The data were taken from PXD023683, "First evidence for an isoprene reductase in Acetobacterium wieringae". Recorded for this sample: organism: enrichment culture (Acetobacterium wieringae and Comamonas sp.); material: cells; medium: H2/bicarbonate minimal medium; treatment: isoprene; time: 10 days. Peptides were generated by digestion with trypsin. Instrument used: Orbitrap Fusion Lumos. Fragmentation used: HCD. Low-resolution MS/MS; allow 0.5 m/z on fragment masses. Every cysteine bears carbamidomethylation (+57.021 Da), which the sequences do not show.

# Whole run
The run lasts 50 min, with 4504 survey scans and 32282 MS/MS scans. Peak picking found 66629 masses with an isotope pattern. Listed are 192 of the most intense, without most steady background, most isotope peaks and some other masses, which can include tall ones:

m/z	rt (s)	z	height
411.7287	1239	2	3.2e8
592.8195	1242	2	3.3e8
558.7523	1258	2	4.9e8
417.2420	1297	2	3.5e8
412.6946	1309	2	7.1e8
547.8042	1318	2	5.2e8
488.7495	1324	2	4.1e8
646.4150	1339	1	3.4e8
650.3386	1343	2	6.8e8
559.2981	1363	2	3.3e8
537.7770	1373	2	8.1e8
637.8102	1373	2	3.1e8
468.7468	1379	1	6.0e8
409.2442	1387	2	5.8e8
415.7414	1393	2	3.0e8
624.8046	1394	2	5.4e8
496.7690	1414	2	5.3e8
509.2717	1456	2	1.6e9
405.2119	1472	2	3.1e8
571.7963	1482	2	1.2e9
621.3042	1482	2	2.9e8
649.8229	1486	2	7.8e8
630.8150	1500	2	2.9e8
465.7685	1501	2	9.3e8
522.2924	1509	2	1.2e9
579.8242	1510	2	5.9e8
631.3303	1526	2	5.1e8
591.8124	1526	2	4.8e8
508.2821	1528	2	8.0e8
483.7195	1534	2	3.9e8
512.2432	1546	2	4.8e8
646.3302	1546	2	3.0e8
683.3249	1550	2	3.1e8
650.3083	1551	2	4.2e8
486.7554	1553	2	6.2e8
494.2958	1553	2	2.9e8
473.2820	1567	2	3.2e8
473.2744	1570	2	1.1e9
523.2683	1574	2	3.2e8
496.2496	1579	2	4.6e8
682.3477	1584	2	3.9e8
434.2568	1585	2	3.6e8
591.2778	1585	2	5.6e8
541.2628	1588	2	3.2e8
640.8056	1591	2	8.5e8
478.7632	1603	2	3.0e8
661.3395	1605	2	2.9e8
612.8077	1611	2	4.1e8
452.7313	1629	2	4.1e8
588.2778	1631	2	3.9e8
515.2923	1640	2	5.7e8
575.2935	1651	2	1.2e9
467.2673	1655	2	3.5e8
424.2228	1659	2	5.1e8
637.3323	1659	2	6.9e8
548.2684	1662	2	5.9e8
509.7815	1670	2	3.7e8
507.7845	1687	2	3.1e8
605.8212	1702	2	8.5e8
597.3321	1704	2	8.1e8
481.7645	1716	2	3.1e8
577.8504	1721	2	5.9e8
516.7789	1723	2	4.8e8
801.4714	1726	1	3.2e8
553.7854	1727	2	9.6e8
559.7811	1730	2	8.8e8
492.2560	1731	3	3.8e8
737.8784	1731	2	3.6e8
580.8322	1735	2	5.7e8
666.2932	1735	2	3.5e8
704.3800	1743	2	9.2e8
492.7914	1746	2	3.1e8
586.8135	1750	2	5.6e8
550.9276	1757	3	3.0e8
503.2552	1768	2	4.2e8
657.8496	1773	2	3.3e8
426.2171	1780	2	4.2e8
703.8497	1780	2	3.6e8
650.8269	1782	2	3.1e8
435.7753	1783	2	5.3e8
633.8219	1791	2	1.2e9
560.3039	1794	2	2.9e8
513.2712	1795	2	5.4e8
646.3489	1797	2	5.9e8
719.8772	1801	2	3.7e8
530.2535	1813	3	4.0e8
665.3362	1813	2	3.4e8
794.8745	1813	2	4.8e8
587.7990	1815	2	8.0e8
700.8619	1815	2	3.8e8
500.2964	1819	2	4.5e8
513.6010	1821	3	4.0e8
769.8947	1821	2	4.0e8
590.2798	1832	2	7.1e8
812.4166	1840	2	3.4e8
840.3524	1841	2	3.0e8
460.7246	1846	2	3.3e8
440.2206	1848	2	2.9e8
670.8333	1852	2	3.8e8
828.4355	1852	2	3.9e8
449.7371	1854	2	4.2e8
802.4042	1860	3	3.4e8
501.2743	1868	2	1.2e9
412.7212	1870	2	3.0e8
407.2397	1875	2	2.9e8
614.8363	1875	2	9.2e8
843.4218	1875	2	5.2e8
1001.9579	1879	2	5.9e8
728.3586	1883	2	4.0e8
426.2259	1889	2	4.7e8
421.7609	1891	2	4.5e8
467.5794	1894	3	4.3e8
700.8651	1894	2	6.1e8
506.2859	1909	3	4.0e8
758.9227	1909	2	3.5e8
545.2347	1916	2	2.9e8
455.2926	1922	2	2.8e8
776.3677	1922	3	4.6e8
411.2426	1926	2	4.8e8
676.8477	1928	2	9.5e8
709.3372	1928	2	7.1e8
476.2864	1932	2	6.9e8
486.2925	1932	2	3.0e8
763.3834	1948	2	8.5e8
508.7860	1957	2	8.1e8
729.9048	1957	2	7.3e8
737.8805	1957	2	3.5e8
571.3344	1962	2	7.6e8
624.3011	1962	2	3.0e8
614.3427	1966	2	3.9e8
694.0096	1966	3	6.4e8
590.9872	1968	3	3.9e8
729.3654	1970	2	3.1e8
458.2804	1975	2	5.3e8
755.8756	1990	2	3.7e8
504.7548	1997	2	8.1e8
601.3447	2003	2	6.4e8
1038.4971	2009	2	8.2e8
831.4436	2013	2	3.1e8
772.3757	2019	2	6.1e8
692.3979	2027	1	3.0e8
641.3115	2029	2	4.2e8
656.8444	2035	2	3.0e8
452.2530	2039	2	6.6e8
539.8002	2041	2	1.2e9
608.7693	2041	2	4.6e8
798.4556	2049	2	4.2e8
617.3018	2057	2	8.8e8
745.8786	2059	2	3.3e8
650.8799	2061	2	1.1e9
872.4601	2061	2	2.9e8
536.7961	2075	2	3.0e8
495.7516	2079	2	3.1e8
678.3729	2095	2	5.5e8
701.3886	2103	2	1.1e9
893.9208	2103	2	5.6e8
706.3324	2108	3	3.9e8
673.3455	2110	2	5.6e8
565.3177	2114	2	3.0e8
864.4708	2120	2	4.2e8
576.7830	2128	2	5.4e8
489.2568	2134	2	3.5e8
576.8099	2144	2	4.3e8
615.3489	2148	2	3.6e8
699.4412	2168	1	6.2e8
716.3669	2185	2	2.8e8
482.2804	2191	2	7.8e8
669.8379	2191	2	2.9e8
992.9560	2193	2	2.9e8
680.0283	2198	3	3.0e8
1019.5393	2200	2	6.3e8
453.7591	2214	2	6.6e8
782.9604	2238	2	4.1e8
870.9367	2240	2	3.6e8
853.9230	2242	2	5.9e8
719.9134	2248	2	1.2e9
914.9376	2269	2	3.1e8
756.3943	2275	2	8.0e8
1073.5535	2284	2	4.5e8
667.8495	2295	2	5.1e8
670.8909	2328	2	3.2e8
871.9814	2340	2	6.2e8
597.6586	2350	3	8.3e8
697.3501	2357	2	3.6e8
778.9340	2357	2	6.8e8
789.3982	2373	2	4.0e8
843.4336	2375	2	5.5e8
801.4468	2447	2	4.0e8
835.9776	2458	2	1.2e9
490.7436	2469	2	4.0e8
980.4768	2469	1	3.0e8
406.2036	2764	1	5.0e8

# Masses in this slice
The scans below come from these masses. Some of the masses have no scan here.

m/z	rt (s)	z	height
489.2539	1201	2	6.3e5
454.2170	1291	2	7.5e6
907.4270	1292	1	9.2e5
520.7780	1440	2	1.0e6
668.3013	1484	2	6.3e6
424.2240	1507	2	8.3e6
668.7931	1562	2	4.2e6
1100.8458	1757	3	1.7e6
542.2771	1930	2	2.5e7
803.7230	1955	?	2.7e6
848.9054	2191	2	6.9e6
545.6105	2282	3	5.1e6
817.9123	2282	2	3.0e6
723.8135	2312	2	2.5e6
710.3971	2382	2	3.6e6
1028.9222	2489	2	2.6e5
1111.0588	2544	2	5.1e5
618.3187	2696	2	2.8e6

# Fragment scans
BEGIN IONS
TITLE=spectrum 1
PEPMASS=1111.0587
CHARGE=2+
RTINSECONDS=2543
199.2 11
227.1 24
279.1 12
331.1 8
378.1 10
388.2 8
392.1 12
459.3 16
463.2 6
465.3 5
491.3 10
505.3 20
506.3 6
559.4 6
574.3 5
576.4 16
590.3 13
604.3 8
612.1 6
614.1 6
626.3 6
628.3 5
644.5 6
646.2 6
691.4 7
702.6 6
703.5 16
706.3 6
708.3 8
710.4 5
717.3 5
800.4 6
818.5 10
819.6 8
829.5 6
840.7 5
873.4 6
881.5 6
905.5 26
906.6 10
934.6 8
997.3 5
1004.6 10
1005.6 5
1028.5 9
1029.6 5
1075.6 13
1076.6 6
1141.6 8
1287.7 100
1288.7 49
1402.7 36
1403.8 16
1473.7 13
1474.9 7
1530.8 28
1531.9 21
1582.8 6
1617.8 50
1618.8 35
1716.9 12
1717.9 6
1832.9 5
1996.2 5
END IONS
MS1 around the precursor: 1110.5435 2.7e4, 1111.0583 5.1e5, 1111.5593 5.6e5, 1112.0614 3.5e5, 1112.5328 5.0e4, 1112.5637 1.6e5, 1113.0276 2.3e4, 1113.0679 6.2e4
Candidates:
- LLYDVSGADPDAVSDLMAQLK (confidence 99%)
Identified fragments: y3 388.2, y4 459.3, y5 590.3, y6 703.5, y7 818.5, y8 905.5, y9 1004.6, y10 1075.6, y12 1287.7, y12^2 644.5, y13 1402.7, y14 1473.7, y15 1530.8, y16 1617.8, y17 1716.9, b2 227.1, b4 505.3, b5 604.3, b6 691.4, b9 934.6, a2 199.2, a5 576.4, b4 M+1 506.3, y8 M+1 906.6, y9 M+1 1005.6, y10 M+1 1076.6, y12 M+1 1288.7, y14 M+1 1474.9, y15 M+1 1531.9, y16 M+1 1618.8, y17 M+1 1717.9

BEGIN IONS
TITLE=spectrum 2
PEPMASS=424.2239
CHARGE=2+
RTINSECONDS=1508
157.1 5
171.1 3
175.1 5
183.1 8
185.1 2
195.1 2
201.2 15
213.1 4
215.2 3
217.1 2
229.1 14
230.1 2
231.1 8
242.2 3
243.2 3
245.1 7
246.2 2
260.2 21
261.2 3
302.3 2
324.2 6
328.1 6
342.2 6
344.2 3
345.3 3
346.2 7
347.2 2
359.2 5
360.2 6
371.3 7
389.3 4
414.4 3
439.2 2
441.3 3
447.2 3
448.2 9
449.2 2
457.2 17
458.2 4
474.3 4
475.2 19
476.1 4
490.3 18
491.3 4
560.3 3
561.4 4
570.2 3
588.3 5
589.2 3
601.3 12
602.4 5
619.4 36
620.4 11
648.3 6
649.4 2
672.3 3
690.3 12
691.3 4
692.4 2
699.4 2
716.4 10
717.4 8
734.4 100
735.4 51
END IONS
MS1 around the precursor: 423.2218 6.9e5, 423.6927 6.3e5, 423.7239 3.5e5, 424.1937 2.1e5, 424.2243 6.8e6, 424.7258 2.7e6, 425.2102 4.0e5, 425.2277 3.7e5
Candidates:
- IDETELK (confidence 95%)
Identified fragments: y2 260.2, y3 389.3, y4 490.3, y5 619.4, y6 734.4, b2 229.1, b5 588.3, y2-18 242.2, y3-18 371.3, y5-18 601.3, y6-18 716.4, b4-18 441.3, b5-18 570.2, a2 201.2, y4 M+1 491.3, y5 M+1 620.4, y6 M+1 735.4

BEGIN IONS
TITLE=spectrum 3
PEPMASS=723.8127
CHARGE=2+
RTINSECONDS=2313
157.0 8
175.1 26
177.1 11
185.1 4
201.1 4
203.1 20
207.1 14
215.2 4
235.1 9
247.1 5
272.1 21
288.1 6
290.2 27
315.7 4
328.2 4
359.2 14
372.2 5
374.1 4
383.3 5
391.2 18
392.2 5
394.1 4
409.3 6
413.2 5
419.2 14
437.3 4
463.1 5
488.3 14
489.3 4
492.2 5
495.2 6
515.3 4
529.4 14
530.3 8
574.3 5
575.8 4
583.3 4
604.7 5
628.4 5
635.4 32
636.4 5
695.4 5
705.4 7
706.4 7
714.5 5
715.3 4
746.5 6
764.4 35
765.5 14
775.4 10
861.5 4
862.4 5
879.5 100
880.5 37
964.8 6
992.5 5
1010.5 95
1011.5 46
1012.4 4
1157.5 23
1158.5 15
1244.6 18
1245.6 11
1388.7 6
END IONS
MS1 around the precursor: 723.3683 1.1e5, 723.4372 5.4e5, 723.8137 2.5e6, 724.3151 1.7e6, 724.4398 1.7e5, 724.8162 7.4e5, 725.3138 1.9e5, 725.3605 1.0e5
Candidates:
- SDSFMDEFEAIR (confidence 99%)
Identified fragments: y2 288.1, y3 359.2, y4 488.3, y5 635.4, y6 764.4, y7 879.5, y8 1010.5, y9 1157.5, y10 1244.6, b2 203.1, b3 290.2, b4 437.3, y6-18 746.5, y7-18 861.5, y7-17 862.4, y8-18 992.5, b2-18 185.1, b3-18 272.1, b4-18 419.2, a4 409.3, y1 or a2 175.1, y4 M+1 489.3, y5 M+1 636.4, y6 M+1 765.5, y7 M+1 880.5, y8 M+1 1011.5, y9 M+1 1158.5, y10 M+1 1245.6

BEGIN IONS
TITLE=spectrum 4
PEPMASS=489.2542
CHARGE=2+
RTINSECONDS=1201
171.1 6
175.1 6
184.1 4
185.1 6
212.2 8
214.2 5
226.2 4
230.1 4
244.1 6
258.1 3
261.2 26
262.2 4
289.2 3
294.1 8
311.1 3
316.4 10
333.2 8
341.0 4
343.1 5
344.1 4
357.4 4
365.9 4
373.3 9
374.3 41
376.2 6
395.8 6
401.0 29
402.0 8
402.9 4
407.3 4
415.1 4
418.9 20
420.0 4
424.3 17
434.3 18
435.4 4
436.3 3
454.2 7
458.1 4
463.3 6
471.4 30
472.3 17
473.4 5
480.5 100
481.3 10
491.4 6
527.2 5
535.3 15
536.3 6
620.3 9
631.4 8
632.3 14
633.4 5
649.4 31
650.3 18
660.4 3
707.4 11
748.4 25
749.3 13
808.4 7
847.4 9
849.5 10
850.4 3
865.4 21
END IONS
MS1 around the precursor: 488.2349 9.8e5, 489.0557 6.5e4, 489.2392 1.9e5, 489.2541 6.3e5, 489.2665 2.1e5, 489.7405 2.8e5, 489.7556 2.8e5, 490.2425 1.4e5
Candidates:
- QTVNTTASR (confidence 99%)
Identified fragments: y1 175.1, y2 262.2, y3 333.2, y4 434.3, y5 535.3, y6 649.4, y7 748.4, y8 849.5, b2 230.1, y6-18 631.4, y6-17 632.3, b2-18 212.2, b3-18 311.1, b5-17 527.2, precursor-18^2 480.5, y4 M+1 435.4, y5 M+1 536.3, y6-17 M+1 633.4, y7 M+1 749.3, y8 M+1 850.4

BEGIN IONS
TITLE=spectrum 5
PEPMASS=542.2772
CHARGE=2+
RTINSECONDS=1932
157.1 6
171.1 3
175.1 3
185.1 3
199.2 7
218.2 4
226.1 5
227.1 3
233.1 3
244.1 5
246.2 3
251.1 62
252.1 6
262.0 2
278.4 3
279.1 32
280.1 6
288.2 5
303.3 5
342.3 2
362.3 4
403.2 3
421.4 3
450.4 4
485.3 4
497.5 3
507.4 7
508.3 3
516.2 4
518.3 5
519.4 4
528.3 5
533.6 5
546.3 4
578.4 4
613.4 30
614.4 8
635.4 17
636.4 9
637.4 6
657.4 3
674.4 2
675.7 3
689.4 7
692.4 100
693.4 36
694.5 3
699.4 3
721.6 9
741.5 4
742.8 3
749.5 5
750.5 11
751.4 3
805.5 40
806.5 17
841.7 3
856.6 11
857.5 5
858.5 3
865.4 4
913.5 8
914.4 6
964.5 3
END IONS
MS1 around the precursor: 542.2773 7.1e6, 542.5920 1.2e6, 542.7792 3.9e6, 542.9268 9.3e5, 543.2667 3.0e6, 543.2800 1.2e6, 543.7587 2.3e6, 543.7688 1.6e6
Candidates:
- DYIGGAGFGVK (confidence 99%)
Identified fragments: y2 246.2, y3 303.3, y4 450.4, y5 507.4, y6 578.4, y7 635.4, y8 692.4, y9 805.5, b2 279.1, y8-18 674.4, a2 251.1, y5 M+1 508.3, y8 M+1 693.4, y9 M+1 806.5

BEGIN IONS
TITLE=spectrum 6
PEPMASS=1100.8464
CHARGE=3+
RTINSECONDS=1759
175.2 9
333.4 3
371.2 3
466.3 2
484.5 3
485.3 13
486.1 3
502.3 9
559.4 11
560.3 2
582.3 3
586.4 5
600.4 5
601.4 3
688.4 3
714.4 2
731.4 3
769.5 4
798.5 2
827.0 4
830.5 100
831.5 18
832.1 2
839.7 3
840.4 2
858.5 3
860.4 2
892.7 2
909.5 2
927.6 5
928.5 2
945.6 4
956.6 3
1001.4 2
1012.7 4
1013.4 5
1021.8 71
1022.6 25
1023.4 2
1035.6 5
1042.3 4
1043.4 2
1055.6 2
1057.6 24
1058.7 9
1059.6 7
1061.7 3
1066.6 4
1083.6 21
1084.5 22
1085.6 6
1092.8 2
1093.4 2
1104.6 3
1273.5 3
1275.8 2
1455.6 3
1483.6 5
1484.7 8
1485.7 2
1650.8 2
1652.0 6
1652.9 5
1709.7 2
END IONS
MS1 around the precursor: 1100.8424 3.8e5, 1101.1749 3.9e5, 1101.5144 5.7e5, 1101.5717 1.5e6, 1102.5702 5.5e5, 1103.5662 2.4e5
Candidates: not identified

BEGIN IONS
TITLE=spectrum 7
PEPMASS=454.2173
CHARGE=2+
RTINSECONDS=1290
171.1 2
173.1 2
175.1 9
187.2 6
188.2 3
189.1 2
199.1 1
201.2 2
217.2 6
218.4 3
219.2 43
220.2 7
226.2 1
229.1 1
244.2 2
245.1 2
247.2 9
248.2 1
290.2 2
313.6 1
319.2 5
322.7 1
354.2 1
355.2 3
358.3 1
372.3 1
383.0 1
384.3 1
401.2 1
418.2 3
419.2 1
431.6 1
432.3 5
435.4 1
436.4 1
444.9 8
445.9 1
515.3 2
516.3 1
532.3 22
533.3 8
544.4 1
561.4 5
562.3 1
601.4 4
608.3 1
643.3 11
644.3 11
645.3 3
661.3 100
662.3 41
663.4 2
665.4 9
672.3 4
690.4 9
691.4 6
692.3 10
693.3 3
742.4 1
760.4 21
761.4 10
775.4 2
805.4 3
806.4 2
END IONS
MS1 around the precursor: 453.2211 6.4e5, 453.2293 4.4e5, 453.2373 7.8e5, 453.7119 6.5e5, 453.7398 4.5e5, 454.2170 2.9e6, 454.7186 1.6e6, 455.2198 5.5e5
Candidates:
- FVENQDR (confidence 99%)
Identified fragments: y1 175.1, y2 290.2, y3 418.2, y4 532.3, y5 661.3, y6 760.4, b2 247.2, y4-17 515.3, y5-18 643.3, y5-17 644.3, b5-17 601.4, a2 219.2, y3 M+1 419.2, y4 M+1 533.3, y5-17 M+1 645.3, y5 M+1 662.3, y6 M+1 761.4

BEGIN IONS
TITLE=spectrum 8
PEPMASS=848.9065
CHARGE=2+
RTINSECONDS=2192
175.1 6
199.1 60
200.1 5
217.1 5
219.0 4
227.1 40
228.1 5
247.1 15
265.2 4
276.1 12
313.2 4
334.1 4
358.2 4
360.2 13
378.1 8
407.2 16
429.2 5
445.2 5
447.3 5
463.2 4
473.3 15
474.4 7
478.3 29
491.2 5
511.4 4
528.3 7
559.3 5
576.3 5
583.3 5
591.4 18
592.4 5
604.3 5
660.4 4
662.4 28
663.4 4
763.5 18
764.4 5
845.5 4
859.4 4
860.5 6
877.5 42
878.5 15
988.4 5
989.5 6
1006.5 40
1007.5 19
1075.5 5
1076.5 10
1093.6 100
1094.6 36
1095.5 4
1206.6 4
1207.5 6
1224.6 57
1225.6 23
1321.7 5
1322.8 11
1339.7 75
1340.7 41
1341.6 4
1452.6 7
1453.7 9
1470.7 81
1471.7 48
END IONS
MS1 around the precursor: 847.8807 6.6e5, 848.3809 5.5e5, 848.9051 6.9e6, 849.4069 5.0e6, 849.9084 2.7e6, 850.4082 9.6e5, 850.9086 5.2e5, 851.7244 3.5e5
Candidates:
- LIMDMSENTALAMTR (confidence 99%)
Identified fragments: y1 175.1, y2 276.1, y3 407.2, y4 478.3, y5 591.4, y6 662.4, y7 763.5, y8 877.5, y9 1006.5, y10 1093.6, y11 1224.6, y12 1339.7, y13 1470.7, b2 227.1, b3 358.2, b4 473.3, b5 604.3, y8-17 860.5, y9-17 989.5, y10-18 1075.5, y10-17 1076.5, y11-18 1206.6, y11-17 1207.5, y12-18 1321.7, y13-18 1452.6, y13-17 1453.7, a2 199.1, a5 576.3, y5 M+1 592.4, y7 M+1 764.4, y8 M+1 878.5, y9 M+1 1007.5, y10 M+1 1094.6, y11 M+1 1225.6, y12 M+1 1340.7, y13 M+1 1471.7

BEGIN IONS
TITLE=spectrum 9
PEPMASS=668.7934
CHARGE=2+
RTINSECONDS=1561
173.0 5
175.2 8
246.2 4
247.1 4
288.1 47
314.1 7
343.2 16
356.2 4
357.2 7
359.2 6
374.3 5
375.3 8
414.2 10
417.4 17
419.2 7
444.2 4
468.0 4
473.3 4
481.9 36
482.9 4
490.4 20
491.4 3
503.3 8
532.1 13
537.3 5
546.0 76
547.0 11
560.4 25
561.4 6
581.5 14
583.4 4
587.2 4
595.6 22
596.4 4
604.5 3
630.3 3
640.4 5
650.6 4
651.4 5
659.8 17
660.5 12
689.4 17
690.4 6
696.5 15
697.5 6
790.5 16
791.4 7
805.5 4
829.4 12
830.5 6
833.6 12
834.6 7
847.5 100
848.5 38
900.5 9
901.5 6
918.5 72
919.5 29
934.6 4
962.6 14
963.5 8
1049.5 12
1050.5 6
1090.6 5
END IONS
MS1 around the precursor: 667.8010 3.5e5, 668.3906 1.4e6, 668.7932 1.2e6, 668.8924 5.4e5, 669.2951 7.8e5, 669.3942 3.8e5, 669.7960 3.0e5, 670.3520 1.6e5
Candidates:
- N[+0.9840]GDMAGTEGQSLR (confidence 98%)
Identified fragments: y1 175.2, y3 375.3, y4 503.3, y5 560.4, y6 689.4, y7 790.5, y8 847.5, y9 918.5, y10 1049.5, b2 173.0, b3 288.1, b4 419.2, y3-18 357.2, y8-18 829.4, y9-18 900.5, b5-17 473.3, b7-18 630.3, precursor-18^2 659.8, y5 M+1 561.4, y6 M+1 690.4, y7 M+1 791.4, y8 M+1 848.5, y9 M+1 919.5, y10 M+1 1050.5

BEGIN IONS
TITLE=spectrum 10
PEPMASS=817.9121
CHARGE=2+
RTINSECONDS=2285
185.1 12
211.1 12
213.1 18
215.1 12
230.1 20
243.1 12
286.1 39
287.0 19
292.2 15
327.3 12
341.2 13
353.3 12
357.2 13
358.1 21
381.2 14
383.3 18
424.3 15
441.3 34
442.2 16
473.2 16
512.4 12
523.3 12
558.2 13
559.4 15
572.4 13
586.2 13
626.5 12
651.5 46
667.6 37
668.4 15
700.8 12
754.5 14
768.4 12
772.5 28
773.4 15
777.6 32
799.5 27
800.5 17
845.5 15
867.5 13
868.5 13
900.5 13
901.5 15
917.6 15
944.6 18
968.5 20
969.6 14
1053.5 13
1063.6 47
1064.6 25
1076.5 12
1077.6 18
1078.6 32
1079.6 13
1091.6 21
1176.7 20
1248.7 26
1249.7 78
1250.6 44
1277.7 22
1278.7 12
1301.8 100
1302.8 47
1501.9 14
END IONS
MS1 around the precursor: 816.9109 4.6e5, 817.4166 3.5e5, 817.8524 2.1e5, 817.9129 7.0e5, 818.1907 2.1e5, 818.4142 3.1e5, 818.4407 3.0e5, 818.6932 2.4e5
Candidates:
- DNQTLYQFIEHVK (confidence 99%)
Identified fragments: y3 383.3, y4 512.4, y6 772.5, y7 900.5, y8 1063.6, y9 1176.7, y10 1277.7, b2 230.1, b3 358.1, b5 572.4, y6-18 754.5, b2-17 213.1, b3-17 341.2, b4-18 441.3, y6 M+1 773.4, y8 M+1 1064.6, y10 M+1 1278.7

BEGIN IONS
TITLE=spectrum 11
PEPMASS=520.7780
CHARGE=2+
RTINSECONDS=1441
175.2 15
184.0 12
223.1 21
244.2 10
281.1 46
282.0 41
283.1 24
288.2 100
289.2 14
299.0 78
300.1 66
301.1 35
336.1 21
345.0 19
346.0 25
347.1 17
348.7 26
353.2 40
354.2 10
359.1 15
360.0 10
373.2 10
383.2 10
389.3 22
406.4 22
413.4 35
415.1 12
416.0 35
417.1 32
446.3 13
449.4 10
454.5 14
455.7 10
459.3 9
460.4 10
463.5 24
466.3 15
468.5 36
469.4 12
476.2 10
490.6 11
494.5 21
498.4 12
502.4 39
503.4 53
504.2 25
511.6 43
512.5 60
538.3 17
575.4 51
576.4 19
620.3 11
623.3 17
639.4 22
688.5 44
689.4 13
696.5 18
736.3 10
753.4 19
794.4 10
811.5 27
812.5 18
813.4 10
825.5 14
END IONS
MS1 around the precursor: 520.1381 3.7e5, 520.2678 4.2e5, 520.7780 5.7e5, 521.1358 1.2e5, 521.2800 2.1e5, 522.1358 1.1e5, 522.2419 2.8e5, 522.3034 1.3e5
Candidates:
- TNHIATDIR (confidence 90%)
Identified fragments: y1 175.2, y2 288.2, y5 575.4, y6 688.5, y7 825.5, y7^2 413.4, b3 353.2, b4 466.3, b7 753.4, b3-17 336.1, b6-18 620.3, b7-17 736.3, precursor-18^2 511.6, b3 M+1 354.2, y5 M+1 576.4, y6 M+1 689.4

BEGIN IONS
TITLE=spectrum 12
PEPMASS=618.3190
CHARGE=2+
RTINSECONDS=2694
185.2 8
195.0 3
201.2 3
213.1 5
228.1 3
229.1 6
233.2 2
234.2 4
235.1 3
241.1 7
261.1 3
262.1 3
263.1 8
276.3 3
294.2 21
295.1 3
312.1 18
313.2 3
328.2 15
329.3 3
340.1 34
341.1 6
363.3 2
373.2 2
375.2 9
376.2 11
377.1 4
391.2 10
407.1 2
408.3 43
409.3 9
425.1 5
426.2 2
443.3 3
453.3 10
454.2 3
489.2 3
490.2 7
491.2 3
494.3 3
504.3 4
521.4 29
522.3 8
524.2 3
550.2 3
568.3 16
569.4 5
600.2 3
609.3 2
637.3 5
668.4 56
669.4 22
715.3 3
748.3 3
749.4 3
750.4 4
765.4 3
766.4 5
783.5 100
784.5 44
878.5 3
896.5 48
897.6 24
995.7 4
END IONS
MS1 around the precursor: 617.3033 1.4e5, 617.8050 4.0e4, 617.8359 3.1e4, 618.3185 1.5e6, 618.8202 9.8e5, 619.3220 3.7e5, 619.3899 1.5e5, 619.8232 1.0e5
Candidates:
- [-17.0265]-QEVLDFINFK (confidence 99%)
Identified fragments: y2 294.2, y3 408.3, y4 521.4, y5 668.4, y6 783.5, y7 896.5, y8 995.7, b2 241.1, b3 340.1, b4 453.3, b5 568.3, b6 715.3, y2-18 276.3, y3-17 391.2, y4-17 504.3, y6-18 765.4, y6-17 766.4, y7-18 878.5, b5-18 550.2, a2 213.1, a3 312.1, y3 M+1 409.3, b4 M+1 454.2, y4 M+1 522.3, b5 M+1 569.4, y5 M+1 669.4, y6 M+1 784.5, y7 M+1 897.6

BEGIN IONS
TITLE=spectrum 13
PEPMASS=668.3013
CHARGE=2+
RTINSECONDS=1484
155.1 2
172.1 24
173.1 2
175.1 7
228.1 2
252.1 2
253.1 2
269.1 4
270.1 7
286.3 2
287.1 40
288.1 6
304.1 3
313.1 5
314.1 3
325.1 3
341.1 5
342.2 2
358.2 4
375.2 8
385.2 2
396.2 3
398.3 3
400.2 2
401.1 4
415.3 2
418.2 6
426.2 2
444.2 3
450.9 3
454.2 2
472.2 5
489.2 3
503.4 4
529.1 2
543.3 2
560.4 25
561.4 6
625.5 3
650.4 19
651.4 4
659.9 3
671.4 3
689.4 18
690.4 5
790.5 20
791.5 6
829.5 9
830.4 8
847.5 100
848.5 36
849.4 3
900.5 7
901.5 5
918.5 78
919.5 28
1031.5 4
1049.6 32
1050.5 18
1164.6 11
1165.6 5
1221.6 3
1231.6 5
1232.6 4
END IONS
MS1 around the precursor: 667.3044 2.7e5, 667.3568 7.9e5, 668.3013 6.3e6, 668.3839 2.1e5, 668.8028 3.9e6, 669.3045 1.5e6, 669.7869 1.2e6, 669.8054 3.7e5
Compared with scan 9, the neutral mass is about 0.98 Da lighter. Recurring here: that scan's y3, y4, y5, y6, y7, y8, y9 and y10.
Candidates:
- NGDMAGTEGQSLR (confidence 99%)
Identified fragments: y1 175.1, y3 375.2, y4 503.4, y5 560.4, y6 689.4, y7 790.5, y8 847.5, y9 918.5, y10 1049.6, y11 1164.6, y12 1221.6, b2 172.1, b3 287.1, b4 418.2, b5 489.2, y3-17 358.2, y5-17 543.3, y6-18 671.4, y8-18 829.5, y9-18 900.5, b2-17 155.1, b3-18 269.1, b3-17 270.1, b4-18 400.2, b4-17 401.1, b5-17 472.2, b6-17 529.1, y5 M+1 561.4, y6 M+1 690.4, y7 M+1 791.5, y8 M+1 848.5, y9 M+1 919.5, y10 M+1 1050.5, y11 M+1 1165.6

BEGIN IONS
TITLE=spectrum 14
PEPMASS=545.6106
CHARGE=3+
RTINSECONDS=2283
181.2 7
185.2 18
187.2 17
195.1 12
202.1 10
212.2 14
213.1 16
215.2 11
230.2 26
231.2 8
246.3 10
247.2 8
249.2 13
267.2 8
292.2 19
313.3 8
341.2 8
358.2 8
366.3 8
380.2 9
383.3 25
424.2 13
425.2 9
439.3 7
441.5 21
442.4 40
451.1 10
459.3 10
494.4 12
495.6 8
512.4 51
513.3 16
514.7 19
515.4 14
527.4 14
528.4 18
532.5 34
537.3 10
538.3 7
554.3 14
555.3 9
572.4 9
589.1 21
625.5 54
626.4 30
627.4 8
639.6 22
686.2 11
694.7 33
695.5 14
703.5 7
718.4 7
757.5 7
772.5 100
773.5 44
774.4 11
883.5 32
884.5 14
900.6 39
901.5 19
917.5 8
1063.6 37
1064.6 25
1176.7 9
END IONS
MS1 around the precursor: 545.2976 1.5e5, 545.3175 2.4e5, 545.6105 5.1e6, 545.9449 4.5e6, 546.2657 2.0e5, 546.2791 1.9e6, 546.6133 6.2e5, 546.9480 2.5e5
The same neutral mass as scan 10, in a different charge state and at about the same time. Shared peaks include that scan's b3, b5, y3, y4, y6, y7, y8 and y9.
Candidates:
- DNQTLYQFIEHVK (confidence 99%)
Identified fragments: y2 246.3, y3 383.3, y4 512.4, y5 625.5, y5^2 313.3, y6 772.5, y7 900.6, y7^2 451.1, y8 1063.6, y8^2 532.5, y9 1176.7, y9^2 589.1, y10^2 639.6, y11^2 703.5, b2 230.2, b3 358.2, b4 459.3, b5 572.4, y3-17 366.3, y4-18 494.4, b2-18 212.2, b2-17 213.1, b3-17 341.2, b5-18 554.3, b6-17 718.4, a2 202.1, y4 M+1 513.3, y5 M+1 626.4, y6 M+1 773.5, y7 M+1 901.5, y8 M+1 1064.6

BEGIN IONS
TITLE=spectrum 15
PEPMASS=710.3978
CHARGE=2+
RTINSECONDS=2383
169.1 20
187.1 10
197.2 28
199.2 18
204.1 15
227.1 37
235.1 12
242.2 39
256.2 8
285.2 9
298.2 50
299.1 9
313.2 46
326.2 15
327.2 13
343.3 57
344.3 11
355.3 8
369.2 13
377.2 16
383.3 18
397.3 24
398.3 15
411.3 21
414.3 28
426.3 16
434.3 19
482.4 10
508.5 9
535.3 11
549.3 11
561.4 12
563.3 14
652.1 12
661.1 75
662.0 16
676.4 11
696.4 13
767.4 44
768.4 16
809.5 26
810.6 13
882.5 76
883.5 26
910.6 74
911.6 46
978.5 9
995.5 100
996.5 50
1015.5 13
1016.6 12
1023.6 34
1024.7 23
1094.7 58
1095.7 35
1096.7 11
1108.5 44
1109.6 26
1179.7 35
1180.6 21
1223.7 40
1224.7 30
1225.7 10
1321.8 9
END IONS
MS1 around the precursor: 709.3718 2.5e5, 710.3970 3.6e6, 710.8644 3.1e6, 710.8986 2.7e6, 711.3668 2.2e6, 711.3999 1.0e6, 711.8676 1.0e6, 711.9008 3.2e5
Candidates:
- VPEAITTFFAPVK (confidence 99%)
Identified fragments: y3 343.3, y4 414.3, y5 561.4, y7 809.5, y8 910.6, y9 1023.6, y10 1094.7, y11 1223.7, y12^2 661.1, b2 197.2, b3 326.2, b4 397.3, a2 169.1, a3 298.2, a4 369.2, a5 482.4, a9 978.5, y7 M+1 810.6, y8 M+1 911.6, y9 M+1 1024.7, y10 M+1 1095.7, y11 M+1 1224.7

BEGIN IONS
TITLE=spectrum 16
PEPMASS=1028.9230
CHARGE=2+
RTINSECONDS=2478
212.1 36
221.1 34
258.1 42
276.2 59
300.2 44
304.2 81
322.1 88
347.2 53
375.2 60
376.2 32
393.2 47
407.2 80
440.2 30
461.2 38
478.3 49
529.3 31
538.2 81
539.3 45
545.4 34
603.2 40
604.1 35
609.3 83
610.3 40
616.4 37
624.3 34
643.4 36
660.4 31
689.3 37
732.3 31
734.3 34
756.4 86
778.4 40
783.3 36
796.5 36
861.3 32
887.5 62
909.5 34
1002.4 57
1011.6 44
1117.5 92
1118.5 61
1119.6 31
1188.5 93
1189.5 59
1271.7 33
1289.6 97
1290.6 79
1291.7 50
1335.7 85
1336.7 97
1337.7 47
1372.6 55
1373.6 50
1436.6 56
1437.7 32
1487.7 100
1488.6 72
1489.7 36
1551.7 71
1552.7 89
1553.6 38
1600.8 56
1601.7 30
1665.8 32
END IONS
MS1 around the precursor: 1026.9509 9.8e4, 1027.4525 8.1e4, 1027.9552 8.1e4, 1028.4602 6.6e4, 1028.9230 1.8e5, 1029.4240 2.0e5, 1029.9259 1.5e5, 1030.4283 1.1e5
Candidates:
- YGTALDM[+15.9949]TADDMFAMMEK (confidence 99%)
Identified fragments: y2 276.2, y3 407.2, y4 538.2, y5 609.3, y6 756.4, y7 887.5, y8 1002.4, y9 1117.5, y10 1188.5, y11 1289.6, y12 1436.6, y13 1551.7, b2 221.1, b3 322.1, b4 393.2, b3-18 304.2, b4-18 375.2, y5 M+1 610.3, y9 M+1 1118.5, y10 M+1 1189.5, y11 M+1 1290.6, y12 M+1 1437.7

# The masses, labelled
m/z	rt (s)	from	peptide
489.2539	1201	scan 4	QTVNTTASR
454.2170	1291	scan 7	FVENQDR
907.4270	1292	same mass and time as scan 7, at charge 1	FVENQDR
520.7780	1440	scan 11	TNHIATDIR
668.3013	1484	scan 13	NGDMAGTEGQSLR
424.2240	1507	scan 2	IDETELK
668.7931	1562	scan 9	N[+0.9840]GDMAGTEGQSLR
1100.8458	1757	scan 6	not assigned
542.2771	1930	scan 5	DYIGGAGFGVK
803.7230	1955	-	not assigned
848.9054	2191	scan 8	LIMDMSENTALAMTR
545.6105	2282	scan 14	DNQTLYQFIEHVK
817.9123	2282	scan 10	DNQTLYQFIEHVK
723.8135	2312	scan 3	SDSFMDEFEAIR
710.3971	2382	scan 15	VPEAITTFFAPVK
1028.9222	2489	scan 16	YGTALDM[+15.9949]TADDMFAMMEK
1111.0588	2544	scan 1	LLYDVSGADPDAVSDLMAQLK
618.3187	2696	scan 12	[-17.0265]-QEVLDFINFK